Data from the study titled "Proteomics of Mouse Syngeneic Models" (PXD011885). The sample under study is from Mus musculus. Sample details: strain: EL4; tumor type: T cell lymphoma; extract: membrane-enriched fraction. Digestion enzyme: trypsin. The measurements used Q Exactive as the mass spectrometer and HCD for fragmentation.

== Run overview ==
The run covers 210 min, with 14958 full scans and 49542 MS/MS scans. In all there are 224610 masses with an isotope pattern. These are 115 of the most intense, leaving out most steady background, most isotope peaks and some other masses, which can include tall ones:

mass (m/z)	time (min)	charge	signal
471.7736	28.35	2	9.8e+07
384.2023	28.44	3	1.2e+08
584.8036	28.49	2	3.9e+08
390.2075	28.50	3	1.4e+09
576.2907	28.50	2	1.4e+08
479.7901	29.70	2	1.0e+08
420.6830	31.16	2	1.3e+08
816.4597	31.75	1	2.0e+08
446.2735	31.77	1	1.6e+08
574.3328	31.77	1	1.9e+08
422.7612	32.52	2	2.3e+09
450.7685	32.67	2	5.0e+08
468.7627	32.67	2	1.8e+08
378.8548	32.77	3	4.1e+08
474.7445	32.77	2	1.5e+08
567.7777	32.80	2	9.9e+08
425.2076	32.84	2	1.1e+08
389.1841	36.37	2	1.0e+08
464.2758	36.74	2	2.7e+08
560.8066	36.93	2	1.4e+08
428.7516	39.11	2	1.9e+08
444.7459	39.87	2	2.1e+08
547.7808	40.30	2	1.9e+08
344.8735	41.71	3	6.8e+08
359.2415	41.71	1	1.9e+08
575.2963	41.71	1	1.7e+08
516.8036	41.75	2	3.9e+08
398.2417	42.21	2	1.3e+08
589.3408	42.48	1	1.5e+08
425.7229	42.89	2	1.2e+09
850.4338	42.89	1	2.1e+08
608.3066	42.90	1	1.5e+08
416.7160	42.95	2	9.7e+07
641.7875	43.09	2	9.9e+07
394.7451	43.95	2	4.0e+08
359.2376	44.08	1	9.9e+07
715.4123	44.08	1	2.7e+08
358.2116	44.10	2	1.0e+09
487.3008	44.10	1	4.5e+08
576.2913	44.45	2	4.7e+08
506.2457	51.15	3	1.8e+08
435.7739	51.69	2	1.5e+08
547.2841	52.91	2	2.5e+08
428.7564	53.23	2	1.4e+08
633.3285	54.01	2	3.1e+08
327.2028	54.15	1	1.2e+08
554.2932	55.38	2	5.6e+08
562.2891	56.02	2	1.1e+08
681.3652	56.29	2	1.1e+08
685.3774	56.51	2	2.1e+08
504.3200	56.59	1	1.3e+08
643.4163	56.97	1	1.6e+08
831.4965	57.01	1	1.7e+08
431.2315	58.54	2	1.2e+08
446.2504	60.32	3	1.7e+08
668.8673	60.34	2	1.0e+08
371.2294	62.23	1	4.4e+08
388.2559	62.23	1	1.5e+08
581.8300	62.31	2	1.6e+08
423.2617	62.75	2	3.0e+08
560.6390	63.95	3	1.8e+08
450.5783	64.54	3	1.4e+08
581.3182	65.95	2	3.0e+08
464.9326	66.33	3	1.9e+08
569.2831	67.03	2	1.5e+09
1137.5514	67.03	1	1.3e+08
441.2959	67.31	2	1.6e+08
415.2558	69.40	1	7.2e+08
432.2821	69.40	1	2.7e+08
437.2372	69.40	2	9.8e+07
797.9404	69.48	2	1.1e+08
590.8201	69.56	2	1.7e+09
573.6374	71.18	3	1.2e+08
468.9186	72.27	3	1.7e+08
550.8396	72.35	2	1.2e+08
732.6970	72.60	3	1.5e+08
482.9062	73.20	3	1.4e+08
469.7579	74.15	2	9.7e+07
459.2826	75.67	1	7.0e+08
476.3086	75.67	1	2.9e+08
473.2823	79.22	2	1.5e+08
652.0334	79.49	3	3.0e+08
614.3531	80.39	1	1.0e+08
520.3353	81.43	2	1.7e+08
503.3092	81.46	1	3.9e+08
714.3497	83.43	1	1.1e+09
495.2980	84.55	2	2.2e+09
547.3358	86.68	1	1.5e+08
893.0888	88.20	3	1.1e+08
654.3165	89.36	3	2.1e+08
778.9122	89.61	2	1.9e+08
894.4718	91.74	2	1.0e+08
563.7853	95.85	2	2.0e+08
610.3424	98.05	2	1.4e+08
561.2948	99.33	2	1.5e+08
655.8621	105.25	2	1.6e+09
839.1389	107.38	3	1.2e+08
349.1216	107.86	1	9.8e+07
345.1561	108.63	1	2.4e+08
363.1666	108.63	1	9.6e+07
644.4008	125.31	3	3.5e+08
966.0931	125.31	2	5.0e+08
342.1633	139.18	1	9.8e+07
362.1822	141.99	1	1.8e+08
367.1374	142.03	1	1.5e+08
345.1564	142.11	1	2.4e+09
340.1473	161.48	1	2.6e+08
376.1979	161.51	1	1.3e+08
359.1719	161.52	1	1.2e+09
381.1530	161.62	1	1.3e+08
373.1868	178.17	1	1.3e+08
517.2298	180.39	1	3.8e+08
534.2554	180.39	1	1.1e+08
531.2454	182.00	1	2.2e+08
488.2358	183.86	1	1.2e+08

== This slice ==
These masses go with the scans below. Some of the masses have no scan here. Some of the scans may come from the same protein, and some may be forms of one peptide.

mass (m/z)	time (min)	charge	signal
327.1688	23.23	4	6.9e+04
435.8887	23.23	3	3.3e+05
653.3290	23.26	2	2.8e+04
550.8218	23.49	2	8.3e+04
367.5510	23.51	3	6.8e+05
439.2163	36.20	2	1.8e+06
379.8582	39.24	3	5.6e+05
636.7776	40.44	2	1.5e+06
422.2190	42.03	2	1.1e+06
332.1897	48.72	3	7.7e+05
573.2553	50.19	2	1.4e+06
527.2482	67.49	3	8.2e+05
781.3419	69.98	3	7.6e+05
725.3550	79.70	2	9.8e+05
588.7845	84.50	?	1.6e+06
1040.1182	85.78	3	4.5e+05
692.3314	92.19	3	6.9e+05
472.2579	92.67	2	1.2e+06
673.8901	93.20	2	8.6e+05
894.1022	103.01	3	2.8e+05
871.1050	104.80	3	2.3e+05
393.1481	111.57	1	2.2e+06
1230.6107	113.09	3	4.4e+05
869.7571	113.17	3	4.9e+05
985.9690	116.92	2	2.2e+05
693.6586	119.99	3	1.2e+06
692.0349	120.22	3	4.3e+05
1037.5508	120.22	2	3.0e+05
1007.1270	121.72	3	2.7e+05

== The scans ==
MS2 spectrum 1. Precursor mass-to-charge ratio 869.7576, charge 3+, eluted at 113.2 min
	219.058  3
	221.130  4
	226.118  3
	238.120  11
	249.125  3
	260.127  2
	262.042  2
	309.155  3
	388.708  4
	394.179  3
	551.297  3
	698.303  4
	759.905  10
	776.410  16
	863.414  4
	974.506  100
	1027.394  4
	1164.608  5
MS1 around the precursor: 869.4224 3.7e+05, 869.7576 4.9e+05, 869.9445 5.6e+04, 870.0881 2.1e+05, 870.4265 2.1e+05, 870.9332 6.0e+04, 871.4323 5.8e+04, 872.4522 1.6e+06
Peaks accounted for:
- y4, 551.297
- y6, 776.410
- y6++, 388.708
- y8, 974.506
- b2, 249.125
- b3-H2O, 394.179
- a2, 221.130
- precursor-H2O+++, 863.414
- int. PQ, 226.118
Leading candidate: FTYYTDDLSSPASALPTPQFTQR isolated at M+1
Assignment confidence: 60%
From: Prickle-like protein 1 (Prickle1, Q3U5C7), if the peptide is right

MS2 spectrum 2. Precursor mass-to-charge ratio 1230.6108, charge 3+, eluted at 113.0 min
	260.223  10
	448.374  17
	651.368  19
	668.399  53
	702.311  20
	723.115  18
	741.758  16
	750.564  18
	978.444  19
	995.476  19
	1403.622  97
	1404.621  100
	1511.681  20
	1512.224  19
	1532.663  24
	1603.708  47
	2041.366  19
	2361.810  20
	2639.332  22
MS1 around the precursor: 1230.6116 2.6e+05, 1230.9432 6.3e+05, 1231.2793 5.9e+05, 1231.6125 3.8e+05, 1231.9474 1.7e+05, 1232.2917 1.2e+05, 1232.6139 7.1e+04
Peaks accounted for:
- y12, 1403.622
- y12++, 702.311
- y13, 1532.663
- y14, 1603.708
- b6, 668.399
- b6-NH3, 651.368
- y12 isotope, 1404.621
Leading candidate: LLNVEVPQNVGLEQEPVEVAEPEEAEEEQEVSK
Assignment confidence: 60%
From: Inner centromere protein (Incenp, Q9WU62), if the peptide is right

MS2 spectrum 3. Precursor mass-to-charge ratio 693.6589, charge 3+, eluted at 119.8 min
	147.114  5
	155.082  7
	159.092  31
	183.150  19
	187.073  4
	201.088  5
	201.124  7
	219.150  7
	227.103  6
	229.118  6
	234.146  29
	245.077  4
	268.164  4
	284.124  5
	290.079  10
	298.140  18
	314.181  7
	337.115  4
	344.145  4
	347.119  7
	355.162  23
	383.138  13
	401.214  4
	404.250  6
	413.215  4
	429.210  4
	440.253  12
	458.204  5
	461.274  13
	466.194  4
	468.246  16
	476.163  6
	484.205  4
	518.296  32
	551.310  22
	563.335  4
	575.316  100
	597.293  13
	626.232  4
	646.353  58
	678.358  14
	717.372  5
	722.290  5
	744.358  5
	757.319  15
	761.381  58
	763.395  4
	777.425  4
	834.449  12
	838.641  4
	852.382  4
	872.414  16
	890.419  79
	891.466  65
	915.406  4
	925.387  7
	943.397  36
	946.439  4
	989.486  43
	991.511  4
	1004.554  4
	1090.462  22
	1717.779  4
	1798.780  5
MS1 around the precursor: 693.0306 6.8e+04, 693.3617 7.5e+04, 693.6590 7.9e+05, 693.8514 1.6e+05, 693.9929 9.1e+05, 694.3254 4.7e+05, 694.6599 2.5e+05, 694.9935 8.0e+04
Peaks accounted for: no assignments
Leading candidate: no peptide assigned

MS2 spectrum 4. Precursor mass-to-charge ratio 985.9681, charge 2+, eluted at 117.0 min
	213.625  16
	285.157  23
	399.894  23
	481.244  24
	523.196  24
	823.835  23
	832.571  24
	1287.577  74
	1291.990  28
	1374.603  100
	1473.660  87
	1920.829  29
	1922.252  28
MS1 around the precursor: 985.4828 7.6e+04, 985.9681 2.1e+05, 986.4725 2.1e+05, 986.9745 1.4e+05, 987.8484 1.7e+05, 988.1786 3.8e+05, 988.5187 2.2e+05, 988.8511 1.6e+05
Peaks accounted for:
- y11, 1287.577
- y12, 1374.603
- y13, 1473.660
- b3, 285.157
- b5-NH3, 481.244
Leading candidate: NGINVVSGPVFDFDYDGR
Assignment confidence: 60%
From: Ectonucleotide pyrophosphatase/phosphodiesterase family member 1 (Enpp1, P06802), if the peptide is right

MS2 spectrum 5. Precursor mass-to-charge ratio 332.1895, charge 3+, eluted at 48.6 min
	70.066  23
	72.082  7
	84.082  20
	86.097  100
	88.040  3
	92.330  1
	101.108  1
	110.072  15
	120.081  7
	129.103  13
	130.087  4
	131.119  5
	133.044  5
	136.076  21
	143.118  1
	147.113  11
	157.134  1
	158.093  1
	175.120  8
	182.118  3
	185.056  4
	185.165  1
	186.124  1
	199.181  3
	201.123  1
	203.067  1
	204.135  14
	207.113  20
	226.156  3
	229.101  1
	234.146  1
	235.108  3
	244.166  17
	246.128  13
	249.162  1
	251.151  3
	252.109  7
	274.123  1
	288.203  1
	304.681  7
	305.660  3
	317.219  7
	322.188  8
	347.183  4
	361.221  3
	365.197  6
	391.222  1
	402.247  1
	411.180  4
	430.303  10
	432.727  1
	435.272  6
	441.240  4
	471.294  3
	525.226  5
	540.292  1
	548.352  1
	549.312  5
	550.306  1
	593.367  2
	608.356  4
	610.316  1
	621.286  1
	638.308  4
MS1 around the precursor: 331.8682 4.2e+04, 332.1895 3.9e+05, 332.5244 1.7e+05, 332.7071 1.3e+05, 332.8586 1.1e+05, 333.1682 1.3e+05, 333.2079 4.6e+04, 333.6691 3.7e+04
Peaks accounted for:
- y1, 147.113
- y2, 244.166
- y4, 471.294
- y5, 608.356
- y5++, 304.681
- y6++, 361.221
- y7++, 441.240
- b2, 274.123
- b5, 638.308
- y1-H2O, 129.103
- y1-NH3, 130.087
- y2-H2O, 226.156
- y7-NH3++, 432.727
- b5-NH3, 621.286
- a2, 246.128
- a5, 610.316
- int. LH, 251.151
- int. HN, 252.109
- int. LHN, 365.197
- int. C(cam)LH, 411.180
- int. C(cam)LHN, 525.226
- immonium P, 70.066
- immonium K-NH3, 84.082
- immonium L/I, 86.097
- immonium K, 101.108
- immonium H, 110.072
- immonium C(cam), 133.044
Leading candidate: LC(cam)LHNLPK
Assignment confidence: 99%
From: RNA-binding protein 28 (Rbm28, Q8CGC6)

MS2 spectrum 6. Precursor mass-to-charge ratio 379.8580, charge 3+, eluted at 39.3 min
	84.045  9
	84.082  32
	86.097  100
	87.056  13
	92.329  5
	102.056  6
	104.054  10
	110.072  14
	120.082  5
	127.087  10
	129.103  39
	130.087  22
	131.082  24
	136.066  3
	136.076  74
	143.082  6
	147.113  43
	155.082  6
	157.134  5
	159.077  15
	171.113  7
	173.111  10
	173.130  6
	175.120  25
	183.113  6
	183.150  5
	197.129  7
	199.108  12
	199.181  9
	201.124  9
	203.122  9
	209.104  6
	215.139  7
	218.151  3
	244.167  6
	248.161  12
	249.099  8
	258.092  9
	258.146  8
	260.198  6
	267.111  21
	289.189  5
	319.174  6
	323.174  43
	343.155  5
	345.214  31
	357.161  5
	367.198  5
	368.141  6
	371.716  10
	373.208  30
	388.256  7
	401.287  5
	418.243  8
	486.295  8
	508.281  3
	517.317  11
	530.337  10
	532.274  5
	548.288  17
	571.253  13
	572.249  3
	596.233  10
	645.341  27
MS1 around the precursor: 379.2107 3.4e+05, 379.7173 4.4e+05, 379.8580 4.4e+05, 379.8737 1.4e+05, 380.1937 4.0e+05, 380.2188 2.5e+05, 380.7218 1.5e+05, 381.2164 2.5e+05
Peaks accounted for:
- y1, 147.113
- y2, 248.161
- y3, 345.214
- y3++, 173.111
- y4, 508.281
- y1-H2O, 129.103
- y1-NH3, 130.087
- a1, 87.056
- immonium K-NH3, 84.082
- immonium M, 104.054
- immonium Y, 136.076
Leading candidate: NMRPMYPTK
Assignment confidence: 99%
From: Ectonucleotide pyrophosphatase/phosphodiesterase family member 1 (Enpp1, P06802)

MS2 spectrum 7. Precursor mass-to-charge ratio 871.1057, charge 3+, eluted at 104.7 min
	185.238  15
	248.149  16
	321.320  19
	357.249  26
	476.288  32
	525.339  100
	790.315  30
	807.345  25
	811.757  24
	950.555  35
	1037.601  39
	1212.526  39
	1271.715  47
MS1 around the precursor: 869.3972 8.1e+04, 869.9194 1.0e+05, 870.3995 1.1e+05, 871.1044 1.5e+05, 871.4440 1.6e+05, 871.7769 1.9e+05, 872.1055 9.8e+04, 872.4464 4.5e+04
Peaks accounted for:
- y3, 357.249
- y5, 525.339
- y9, 950.555
- y10, 1037.601
- y12, 1271.715
- b6, 790.315
- b10, 1212.526
Leading candidate: MTEQHYPDPIQSFSPQSIPAPLK
Assignment confidence: 90%
From: Phosphoribosylformylglycinamidine synthase (Pfas, Q5SUR0)

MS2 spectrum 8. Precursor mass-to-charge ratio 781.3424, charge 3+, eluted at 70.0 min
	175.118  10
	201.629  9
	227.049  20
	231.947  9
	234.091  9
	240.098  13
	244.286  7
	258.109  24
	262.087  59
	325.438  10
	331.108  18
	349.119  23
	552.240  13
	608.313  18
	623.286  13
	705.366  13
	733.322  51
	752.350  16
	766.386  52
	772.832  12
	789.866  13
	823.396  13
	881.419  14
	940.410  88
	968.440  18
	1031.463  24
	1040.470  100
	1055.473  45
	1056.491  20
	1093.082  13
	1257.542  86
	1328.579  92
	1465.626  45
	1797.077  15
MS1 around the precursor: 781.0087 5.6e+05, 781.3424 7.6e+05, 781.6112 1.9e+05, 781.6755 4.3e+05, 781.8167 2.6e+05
Peaks accounted for:
- y1, 175.118
- y5, 608.313
- y7, 766.386
- y8, 881.419
- y9, 968.440
- y10, 1055.473
- y12, 1257.542
- y13, 1328.579
- y14, 1465.626
- y14++, 733.322
- y15++, 789.866
- y18++, 940.410
- y20++, 1040.470
- b2, 262.087
- b3, 349.119
- y20-H2O++, 1031.463
- b3-H2O, 331.108
- a2, 234.091
Leading candidate: TC(cam)SLGEDIHASDSSDSAFQSAR isolated at M+1
Assignment confidence: 99%
From: Prickle-like protein 1 (Prickle1, Q3U5C7)

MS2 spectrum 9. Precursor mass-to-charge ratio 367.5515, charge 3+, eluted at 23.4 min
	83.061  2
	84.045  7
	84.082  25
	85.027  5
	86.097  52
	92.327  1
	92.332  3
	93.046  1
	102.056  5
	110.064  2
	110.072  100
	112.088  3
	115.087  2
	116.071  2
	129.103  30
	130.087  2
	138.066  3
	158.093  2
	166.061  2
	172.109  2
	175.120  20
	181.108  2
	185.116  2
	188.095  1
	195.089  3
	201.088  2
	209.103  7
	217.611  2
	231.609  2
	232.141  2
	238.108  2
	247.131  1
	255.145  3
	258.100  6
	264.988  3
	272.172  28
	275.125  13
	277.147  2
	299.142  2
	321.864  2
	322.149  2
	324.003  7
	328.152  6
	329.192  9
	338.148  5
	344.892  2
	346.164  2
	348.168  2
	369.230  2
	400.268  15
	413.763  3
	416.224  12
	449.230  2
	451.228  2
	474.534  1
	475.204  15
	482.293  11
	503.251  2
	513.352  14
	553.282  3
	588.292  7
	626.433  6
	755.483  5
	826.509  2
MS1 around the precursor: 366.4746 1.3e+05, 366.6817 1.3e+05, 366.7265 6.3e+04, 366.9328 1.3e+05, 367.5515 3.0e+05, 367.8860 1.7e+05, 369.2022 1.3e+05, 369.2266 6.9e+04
Peaks accounted for:
- y1, 175.120
- y2, 272.172
- y3, 400.268
- y4, 513.352
- y5, 626.433
- y6, 755.483
- y7, 826.509
- y7++, 413.763
- y8++, 482.293
- y8+++, 321.864
- b2, 275.125
- b2++, 138.066
- b3, 346.164
- b4, 475.204
- b4++, 238.108
- b5, 588.292
- y1-NH3, 158.093
- y2-NH3, 255.145
- b3-H2O, 328.152
- a2, 247.131
- int. HA-CO, 181.108
- int. AE, 201.088
- int. HA, 209.103
- int. HAE, 338.148
- int. HAEL, 451.228
- immonium E-H2O, 84.045
- immonium K-NH3, 84.082
- immonium L/I, 86.097
- immonium E, 102.056
- immonium H, 110.072
- immonium R-NH3, 112.088
Leading candidate: HHAELLKPR
Assignment confidence: 99%
From: Prickle-like protein 1 (Prickle1, Q3U5C7)

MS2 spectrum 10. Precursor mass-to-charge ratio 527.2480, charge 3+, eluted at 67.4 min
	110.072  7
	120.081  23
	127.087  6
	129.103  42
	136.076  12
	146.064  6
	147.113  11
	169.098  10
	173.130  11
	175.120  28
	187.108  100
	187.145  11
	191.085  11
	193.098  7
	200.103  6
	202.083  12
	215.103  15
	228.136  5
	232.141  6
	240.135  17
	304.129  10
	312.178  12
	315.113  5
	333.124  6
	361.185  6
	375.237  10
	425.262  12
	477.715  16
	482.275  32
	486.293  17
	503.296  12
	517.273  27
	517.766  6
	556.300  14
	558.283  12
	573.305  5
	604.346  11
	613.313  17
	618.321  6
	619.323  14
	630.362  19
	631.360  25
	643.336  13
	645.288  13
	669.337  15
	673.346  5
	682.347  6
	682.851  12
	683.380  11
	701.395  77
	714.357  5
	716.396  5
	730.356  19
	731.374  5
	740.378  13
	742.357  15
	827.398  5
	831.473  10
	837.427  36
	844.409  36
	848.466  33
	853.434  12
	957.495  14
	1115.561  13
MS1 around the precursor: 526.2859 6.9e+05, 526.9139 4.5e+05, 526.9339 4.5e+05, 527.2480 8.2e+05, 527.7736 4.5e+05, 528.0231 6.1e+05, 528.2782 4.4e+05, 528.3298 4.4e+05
Peaks accounted for:
- y1, 175.120
- y2, 312.178
- y3, 425.262
- y4, 556.300
- y5, 643.336
- y6, 730.356
- y7, 844.409
- y8, 957.495
- y10, 1115.561
- y10++, 558.283
- b3, 333.124
- b3-H2O, 315.113
- a2, 191.085
- immonium H, 110.072
Leading candidate: MSNMGTLNSSMLHR isolated at M+1
Assignment confidence: 99%
From: Prickle-like protein 1 (Prickle1, Q3U5C7)

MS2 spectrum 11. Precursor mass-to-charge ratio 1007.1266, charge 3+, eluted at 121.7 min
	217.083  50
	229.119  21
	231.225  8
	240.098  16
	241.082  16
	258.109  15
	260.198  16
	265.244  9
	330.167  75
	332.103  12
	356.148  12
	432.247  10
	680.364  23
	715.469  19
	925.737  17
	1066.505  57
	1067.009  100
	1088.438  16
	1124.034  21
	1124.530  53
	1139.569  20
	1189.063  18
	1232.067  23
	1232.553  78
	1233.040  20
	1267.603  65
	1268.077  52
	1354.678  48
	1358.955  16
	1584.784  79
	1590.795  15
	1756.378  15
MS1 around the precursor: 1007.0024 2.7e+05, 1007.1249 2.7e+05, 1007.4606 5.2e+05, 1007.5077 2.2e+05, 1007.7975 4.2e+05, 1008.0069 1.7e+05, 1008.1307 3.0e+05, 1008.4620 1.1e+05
Peaks accounted for:
- y2, 260.198
- y6, 715.469
- y13, 1590.795
- y17++, 1066.505
- y18++, 1124.034
- y20++, 1232.067
- b2, 229.119
- y17++ isotope, 1067.009
- y18++ isotope, 1124.530
Leading candidate: VEQEASEDPEEWAEHEDYMTQLLLK
Assignment confidence: 90%
From: Prickle-like protein 1 (Prickle1, Q3U5C7)

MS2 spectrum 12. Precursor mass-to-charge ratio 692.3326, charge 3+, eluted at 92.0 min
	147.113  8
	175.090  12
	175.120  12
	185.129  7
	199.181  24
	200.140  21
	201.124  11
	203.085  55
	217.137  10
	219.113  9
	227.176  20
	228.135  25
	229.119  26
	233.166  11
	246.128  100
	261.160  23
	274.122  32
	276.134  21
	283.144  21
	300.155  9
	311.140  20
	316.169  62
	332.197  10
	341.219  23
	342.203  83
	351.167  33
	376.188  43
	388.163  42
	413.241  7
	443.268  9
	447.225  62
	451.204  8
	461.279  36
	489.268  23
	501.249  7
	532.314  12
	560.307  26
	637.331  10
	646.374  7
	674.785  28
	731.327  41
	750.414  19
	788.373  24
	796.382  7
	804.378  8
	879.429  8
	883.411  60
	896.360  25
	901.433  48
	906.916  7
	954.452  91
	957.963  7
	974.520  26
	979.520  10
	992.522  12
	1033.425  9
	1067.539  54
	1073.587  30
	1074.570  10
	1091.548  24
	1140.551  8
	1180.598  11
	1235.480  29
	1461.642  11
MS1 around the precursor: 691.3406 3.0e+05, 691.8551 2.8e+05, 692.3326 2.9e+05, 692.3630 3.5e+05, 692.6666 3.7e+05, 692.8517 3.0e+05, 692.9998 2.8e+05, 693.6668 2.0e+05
Peaks accounted for:
- y1, 147.113
- y8, 896.360
- y9, 1033.425
- y11, 1235.480
- y12++, 674.785
- y13, 1461.642
- y13++, 731.327
- y16++, 901.433
- b2, 274.122
- b3, 388.163
- b4, 501.249
- b14-NH3++, 804.378
- a2, 246.128
- int. LNL, 341.219
Leading candidate: C(cam)LNLILISDHGMEQGSC(cam)K
Assignment confidence: 99%
From: Ectonucleotide pyrophosphatase/phosphodiesterase family member 1 (Enpp1, P06802)

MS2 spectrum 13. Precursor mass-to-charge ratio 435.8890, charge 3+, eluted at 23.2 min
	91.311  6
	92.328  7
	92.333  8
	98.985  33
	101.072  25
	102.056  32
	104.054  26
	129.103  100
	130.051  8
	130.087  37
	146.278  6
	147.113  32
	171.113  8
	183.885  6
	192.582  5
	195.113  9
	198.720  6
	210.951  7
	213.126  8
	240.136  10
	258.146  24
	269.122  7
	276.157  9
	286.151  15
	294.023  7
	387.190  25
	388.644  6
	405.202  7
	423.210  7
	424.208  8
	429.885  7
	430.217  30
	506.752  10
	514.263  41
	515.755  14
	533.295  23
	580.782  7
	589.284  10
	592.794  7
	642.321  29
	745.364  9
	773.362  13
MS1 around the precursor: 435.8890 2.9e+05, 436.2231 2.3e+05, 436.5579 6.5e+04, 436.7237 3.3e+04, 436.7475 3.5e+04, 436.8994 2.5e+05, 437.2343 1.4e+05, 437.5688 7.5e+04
Peaks accounted for:
- y1, 147.113
- y2, 276.157
- y3, 405.202
- y4, 533.295
- b2, 286.151
- b4, 514.263
- b5, 642.321
- b6, 773.362
- b6++, 387.190
- b8++, 515.755
- y1-H2O, 129.103
- y1-NH3, 130.087
- y2-H2O, 258.146
- b2-NH3, 269.122
- b8-H2O++, 506.752
- a1, 102.056
- a6, 745.364
- precursor-H2O+++, 429.885
- precursor-NH3+++, 430.217
- immonium Q, 101.072
- immonium M, 104.054
Leading candidate: ERVEQMKEEK
Assignment confidence: 99%
From: Inner centromere protein (Incenp, Q9WU62)

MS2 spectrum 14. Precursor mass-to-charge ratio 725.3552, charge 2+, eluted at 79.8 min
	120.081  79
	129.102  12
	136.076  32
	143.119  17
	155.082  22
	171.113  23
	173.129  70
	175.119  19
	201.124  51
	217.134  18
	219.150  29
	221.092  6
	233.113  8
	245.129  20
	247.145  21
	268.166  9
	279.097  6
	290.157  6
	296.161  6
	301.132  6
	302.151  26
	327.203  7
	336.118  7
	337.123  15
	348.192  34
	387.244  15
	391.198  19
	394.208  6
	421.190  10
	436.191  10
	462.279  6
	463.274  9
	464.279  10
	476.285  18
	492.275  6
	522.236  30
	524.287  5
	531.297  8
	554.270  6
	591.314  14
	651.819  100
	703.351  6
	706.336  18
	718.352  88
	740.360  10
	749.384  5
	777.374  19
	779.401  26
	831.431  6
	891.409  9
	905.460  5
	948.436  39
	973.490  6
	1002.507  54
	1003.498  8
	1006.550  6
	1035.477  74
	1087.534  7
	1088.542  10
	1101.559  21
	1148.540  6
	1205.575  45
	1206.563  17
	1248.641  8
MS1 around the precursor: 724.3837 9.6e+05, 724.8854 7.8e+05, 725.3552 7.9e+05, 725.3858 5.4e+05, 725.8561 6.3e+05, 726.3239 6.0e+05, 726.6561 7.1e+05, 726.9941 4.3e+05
Peaks accounted for:
- y1, 175.119
- y4, 476.285
- y5, 591.314
- y6, 706.336
- y7, 777.374
- y8, 891.409
- y9, 948.436
- y10, 1035.477
- y11, 1148.540
- y12, 1205.575
- y13++, 651.819
- b2, 245.129
- b3, 302.151
- a2, 217.134
- int. PGL, 268.166
- immonium F, 120.081
Leading candidate: FPGLSGNADDTLSR
Assignment confidence: 99%
From: Prickle-like protein 1 (Prickle1, Q3U5C7)

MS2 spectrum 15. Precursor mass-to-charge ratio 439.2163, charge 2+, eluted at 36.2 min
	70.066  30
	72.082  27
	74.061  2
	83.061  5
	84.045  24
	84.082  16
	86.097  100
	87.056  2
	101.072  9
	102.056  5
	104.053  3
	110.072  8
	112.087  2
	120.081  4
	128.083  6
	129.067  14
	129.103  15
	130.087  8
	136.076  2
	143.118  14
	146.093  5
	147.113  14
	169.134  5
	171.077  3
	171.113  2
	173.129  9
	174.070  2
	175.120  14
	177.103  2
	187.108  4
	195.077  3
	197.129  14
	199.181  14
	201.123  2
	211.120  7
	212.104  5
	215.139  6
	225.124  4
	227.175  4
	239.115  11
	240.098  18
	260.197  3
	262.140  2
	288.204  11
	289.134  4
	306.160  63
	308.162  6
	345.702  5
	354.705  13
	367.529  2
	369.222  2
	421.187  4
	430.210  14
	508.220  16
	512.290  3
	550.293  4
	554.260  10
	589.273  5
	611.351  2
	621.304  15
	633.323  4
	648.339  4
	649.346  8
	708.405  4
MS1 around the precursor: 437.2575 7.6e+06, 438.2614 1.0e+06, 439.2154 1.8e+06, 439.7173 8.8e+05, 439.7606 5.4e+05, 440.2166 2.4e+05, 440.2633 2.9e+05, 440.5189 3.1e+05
Peaks accounted for:
- y1, 175.120
- y2, 306.160
- y3, 421.187
- y4, 508.220
- y5, 621.304
- y2-NH3, 289.134
- b2-H2O, 239.115
- b2-NH3, 240.098
- b5-H2O, 554.260
- a1, 101.072
- precursor-H2O++, 430.210
- int. LS-CO, 173.129
- int. LS, 201.123
- immonium Q-NH3, 84.045
- immonium L/I, 86.097
- immonium M, 104.053
- immonium R-NH3, 112.087
Leading candidate: QQLSDMR
Assignment confidence: 99%
From: Ribosome-binding protein 1 (Rrbp1, Q99PL5)

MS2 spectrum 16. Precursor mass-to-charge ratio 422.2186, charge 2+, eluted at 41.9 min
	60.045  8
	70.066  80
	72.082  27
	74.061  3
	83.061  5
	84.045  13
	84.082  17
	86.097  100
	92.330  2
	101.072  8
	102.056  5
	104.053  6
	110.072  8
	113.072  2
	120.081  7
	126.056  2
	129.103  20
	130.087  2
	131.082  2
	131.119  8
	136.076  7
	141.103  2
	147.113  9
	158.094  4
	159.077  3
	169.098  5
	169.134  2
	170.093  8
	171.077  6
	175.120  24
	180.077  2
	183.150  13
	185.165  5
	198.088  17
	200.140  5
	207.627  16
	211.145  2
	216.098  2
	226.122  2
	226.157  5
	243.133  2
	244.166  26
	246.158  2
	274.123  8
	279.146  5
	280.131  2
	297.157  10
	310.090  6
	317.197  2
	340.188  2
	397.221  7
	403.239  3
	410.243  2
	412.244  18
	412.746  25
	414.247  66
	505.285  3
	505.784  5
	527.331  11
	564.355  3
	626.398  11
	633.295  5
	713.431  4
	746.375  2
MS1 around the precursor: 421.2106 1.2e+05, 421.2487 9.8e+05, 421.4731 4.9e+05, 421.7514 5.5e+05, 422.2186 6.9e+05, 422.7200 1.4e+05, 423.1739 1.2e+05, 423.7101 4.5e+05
Peaks accounted for:
- y1, 147.113
- y2, 244.166
- y5, 633.295
- y6, 746.375
- b2, 211.145
- b3, 340.188
- y1-H2O, 129.103
- y1-NH3, 130.087
- y2-H2O, 226.157
- a2, 183.150
- immonium P, 70.066
- immonium E-H2O, 84.045
- immonium K-NH3, 84.082
- immonium L/I, 86.097
- immonium E, 102.056
- immonium M, 104.053
Leading candidate: PLEMEPK
Assignment confidence: 98%
From: Prickle-like protein 1 (Prickle1, Q3U5C7)

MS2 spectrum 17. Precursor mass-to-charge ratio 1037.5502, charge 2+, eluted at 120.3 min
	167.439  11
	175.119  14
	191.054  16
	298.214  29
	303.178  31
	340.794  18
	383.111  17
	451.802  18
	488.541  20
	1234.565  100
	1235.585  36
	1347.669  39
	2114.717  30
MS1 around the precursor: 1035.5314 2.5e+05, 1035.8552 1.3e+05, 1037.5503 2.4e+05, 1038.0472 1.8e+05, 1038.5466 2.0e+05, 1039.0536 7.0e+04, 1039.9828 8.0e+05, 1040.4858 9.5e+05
Peaks accounted for:
- y1, 175.119
- y3, 303.178
- y13, 1234.565
- y14, 1347.669
- b3, 298.214
Leading candidate: ALLLTNTLGC(cam)GVLMAAGDGAR
Assignment confidence: 90%
From: Mpv17-like protein 2 (Mpv17l2, Q8VIK2)

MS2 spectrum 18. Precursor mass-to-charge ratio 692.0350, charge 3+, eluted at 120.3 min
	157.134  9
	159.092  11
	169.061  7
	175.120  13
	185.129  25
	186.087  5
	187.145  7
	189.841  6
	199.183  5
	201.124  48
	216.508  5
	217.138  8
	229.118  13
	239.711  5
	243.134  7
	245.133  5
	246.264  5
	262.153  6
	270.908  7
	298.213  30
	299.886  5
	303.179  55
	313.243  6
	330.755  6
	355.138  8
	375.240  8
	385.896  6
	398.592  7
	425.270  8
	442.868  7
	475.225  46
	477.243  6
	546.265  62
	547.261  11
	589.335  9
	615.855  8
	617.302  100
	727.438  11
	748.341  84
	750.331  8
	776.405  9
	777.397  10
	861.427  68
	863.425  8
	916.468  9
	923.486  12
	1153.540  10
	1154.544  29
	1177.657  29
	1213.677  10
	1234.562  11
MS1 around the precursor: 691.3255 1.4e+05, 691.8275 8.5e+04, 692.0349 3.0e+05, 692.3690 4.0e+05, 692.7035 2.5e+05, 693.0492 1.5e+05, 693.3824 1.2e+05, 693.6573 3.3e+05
The same neutral mass as scan 17, at another charge and at about the same time. The peaks in common include that scan's b3, y1, y3 and y13.
Peaks accounted for:
- y1, 175.120
- y3, 303.179
- y5, 475.225
- y6, 546.265
- y7, 617.302
- y8, 748.341
- y9, 861.427
- y13, 1234.562
- b2, 185.129
- b3, 298.213
- b7, 727.438
- a2, 157.134
- int. LM-CO, 217.138
- int. LM, 245.133
Leading candidate: ALLLTNTLGC(cam)GVLMAAGDGAR
Assignment confidence: 99%
From: Mpv17-like protein 2 (Mpv17l2, Q8VIK2)

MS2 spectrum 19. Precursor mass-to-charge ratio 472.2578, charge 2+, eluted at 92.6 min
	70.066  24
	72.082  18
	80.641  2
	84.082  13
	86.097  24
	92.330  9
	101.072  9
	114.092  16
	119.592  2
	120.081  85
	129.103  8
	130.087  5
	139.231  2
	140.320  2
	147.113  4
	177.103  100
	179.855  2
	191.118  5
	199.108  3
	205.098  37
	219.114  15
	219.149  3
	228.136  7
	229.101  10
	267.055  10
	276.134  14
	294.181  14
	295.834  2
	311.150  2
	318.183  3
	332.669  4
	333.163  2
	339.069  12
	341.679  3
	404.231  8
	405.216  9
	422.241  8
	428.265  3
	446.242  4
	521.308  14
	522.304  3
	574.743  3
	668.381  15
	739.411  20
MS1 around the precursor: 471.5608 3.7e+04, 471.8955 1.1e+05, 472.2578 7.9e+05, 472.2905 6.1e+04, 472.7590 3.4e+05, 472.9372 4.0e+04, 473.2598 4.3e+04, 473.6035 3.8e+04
Peaks accounted for:
- y1, 147.113
- y2, 294.181
- y3, 422.241
- y4, 521.308
- y5, 668.381
- y6, 739.411
- b2, 205.098
- b3, 276.134
- y1-H2O, 129.103
- y1-NH3, 130.087
- y3-H2O, 404.231
- y3-NH3, 405.216
- a2, 177.103
- int. FA-CO, 191.118
- int. FA, 219.114
- int. VQ, 228.136
- int. AFV, 318.183
- int. AFVQ, 446.242
- immonium V, 72.082
- immonium K-NH3, 84.082
- immonium Q, 101.072
- immonium F, 120.081
Leading candidate: GFAFVQFK
Assignment confidence: 99%
From: RNA-binding protein 28 (Rbm28, Q8CGC6)

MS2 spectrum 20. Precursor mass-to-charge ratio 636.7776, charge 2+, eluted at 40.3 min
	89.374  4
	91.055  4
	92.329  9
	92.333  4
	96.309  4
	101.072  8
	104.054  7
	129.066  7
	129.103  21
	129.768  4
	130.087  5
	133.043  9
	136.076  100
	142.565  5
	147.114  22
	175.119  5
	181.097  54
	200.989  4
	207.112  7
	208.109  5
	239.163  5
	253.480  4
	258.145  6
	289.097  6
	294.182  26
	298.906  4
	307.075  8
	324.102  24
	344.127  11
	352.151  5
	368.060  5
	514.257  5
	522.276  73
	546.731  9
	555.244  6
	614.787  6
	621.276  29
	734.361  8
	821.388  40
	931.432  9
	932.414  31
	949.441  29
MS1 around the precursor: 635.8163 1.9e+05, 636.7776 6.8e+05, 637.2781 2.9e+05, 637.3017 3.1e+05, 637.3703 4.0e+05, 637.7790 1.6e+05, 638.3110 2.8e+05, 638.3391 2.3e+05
Peaks accounted for:
- y1, 147.114
- y5, 621.276
- y6, 734.361
- y7, 821.388
- y8, 949.441
- y9++, 555.244
- b2, 324.102
- y1-H2O, 129.103
- y1-NH3, 130.087
- y2-H2O, 258.145
- y8-H2O, 931.432
- y8-NH3, 932.414
- y9-NH3++, 546.731
- int. C(cam)Q, 289.097
- immonium Q, 101.072
- immonium C(cam), 133.043
- immonium Y, 136.076
Leading candidate: YC(cam)QSLSEEEK
Assignment confidence: 99%
From: Prickle-like protein 1 (Prickle1, Q3U5C7)

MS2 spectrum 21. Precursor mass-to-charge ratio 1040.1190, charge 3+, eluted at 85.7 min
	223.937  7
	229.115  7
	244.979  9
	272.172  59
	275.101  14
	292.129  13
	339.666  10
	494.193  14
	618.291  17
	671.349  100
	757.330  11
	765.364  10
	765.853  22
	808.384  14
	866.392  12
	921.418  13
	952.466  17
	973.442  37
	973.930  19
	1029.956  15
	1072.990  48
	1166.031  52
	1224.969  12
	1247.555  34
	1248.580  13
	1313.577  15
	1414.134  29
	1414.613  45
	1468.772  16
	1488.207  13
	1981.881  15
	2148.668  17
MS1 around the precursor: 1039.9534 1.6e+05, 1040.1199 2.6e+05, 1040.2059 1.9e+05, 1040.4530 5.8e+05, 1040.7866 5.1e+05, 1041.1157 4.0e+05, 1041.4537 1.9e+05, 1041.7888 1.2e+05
Peaks accounted for:
- y7, 671.349
- y10, 952.466
- y17++, 808.384
- y20++, 973.442
- y22++, 1072.990
- y23++, 1166.031
- y24++, 1247.555
- y27++, 1414.134
- b2, 292.129
- b4, 494.193
- y19-NH3++, 921.418
- b2-NH3, 275.101
Leading candidate: YQSDMYWAQSQDGLGDSAYGSHPGPASSR
Assignment confidence: 90%
From: Prickle-like protein 1 (Prickle1, Q3U5C7)

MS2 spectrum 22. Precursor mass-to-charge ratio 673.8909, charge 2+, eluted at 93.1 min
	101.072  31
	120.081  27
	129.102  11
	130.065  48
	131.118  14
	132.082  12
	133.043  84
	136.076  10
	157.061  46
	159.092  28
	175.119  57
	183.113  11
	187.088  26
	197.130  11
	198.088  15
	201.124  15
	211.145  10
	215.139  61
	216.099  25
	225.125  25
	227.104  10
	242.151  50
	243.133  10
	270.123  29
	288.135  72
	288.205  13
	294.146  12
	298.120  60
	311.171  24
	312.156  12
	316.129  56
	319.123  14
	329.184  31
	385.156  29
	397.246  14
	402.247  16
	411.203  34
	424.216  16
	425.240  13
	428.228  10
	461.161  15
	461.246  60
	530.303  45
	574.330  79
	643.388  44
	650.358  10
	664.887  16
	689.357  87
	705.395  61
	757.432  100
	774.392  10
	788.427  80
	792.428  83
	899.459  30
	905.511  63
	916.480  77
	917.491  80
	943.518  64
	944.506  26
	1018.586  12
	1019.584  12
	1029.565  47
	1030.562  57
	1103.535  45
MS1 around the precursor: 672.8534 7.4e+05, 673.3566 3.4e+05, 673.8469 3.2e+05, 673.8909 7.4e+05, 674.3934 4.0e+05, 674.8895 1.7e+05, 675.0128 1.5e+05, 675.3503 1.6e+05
Peaks accounted for:
- y3, 424.216
- y6, 705.395
- y7, 792.428
- y8, 905.511
- b2, 216.099
- b3, 329.184
- y1-H2O, 129.102
- b2-H2O, 198.088
- b3-H2O, 311.171
- b3-NH3, 312.156
- b4-NH3, 425.240
- b10-H2O, 1019.584
- a1, 101.072
- precursor-H2O++, 664.887
- immonium Y, 136.076
Leading candidate: QSLLLSPALNYK
Assignment confidence: 99%
From: Prickle-like protein 1 (Prickle1, Q3U5C7)
Looks chimeric with: EIC(cam)WNLQNIR (2+, m/z 673.34): y1 175.119, b2 243.133, y2 288.205, y3 402.247, y4 530.303, y5 643.388, y6 757.432, y7 943.518

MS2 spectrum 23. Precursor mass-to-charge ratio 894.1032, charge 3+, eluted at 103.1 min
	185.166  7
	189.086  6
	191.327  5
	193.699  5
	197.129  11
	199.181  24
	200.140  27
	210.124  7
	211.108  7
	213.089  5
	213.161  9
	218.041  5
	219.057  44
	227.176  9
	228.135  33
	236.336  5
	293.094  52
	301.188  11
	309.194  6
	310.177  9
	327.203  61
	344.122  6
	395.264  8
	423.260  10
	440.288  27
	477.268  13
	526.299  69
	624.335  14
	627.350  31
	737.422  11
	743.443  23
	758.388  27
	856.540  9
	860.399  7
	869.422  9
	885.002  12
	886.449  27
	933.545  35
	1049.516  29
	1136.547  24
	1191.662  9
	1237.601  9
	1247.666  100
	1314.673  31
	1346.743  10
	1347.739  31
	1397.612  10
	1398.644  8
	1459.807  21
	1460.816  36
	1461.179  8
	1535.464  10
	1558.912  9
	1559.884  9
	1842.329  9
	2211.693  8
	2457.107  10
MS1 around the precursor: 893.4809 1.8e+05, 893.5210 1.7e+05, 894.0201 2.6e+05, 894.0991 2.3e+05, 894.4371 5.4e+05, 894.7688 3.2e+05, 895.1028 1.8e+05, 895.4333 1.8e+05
Peaks accounted for:
- y3, 301.188
- y5, 526.299
- y6, 627.350
- y7, 758.388
- y8, 886.449
- y9, 1049.516
- y10, 1136.547
- y11, 1237.601
- y12, 1397.612
- b2, 213.161
- b3, 327.203
- y8-NH3, 869.422
- b3-H2O, 309.194
- b3-NH3, 310.177
- a2, 185.166
Leading candidate: VLNMTVDVQSPVC(cam)TSYQMTPQGPK
Assignment confidence: 90%
From: Inner centromere protein (Incenp, Q9WU62)
Looks chimeric with: QVVLVGQEPVLFSGSVK (2+, m/z 893.51): b2 228.135, b4 440.288, y5 477.268, y6 624.335, y7 737.422, y9 933.545, y12 1247.666, y13 1346.743

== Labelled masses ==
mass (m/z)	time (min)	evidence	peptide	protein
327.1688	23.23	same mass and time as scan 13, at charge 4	ERVEQMKEEK	Incenp
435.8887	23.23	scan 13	ERVEQMKEEK	Incenp
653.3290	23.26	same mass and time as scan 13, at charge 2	ERVEQMKEEK	Incenp
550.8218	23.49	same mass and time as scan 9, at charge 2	HHAELLKPR	Prickle1
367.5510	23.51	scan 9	HHAELLKPR	Prickle1
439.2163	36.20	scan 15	QQLSDMR	Rrbp1
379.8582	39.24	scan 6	NMRPMYPTK	Enpp1
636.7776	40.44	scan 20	YC(cam)QSLSEEEK	Prickle1
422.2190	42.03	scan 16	PLEMEPK	Prickle1
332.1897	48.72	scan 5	LC(cam)LHNLPK	Rbm28
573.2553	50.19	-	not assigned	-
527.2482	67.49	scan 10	MSNMGTLNSSMLHR isolated at M+1	Prickle1
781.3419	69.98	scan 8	TC(cam)SLGEDIHASDSSDSAFQSAR isolated at M+1	Prickle1
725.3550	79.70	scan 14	FPGLSGNADDTLSR	Prickle1
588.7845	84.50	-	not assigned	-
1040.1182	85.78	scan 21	YQSDMYWAQSQDGLGDSAYGSHPGPASSR	Prickle1
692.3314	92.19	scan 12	C(cam)LNLILISDHGMEQGSC(cam)K	Enpp1
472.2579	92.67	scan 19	GFAFVQFK	Rbm28
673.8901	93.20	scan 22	QSLLLSPALNYK	Prickle1
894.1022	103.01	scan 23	VLNMTVDVQSPVC(cam)TSYQMTPQGPK	Incenp
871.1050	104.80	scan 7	MTEQHYPDPIQSFSPQSIPAPLK	Pfas
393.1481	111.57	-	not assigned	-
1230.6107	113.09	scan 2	LLNVEVPQNVGLEQEPVEVAEPEEAEEEQEVSK (uncertain)	Incenp, if the peptide is right
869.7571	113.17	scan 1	FTYYTDDLSSPASALPTPQFTQR isolated at M+1 (uncertain)	Prickle1, if the peptide is right
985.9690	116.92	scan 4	NGINVVSGPVFDFDYDGR (uncertain)	Enpp1, if the peptide is right
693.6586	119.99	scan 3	not assigned	-
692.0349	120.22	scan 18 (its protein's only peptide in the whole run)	ALLLTNTLGC(cam)GVLMAAGDGAR	Mpv17l2 (rests on one peptide)
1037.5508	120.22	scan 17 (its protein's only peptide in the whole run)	ALLLTNTLGC(cam)GVLMAAGDGAR	Mpv17l2 (rests on one peptide)
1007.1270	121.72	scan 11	VEQEASEDPEEWAEHEDYMTQLLLK	Prickle1

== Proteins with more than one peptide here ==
- Scans 5 and 19: 2 peptides of RNA-binding protein 28 (Rbm28, Q8CGC6). These scans cover residues 155-162 and 479-486 of its 750 residues.
- Scans 6 and 12: 2 peptides of Ectonucleotide pyrophosphatase/phosphodiesterase family member 1 (Enpp1, P06802). These scans cover residues 229-237 and 397-414 of its 906 residues. Scan 4 may belong here too.
- Scans 8, 9, 10, 11, 14, 16, 20, 21 and 22: 9 peptides of Prickle-like protein 1 (Prickle1, Q3U5C7). These scans cover residues 2-8, 85-94, 182-190, 305-326, 348-373, 398-422, 468-496 and 578-591 of its 832 residues. Scan 1 may belong here too.
- Scans 13 and 23: 2 peptides of Inner centromere protein (Incenp, Q9WU62). These scans cover residues 561-570 and 757-780 of its 880 residues. Scan 2 may belong here too.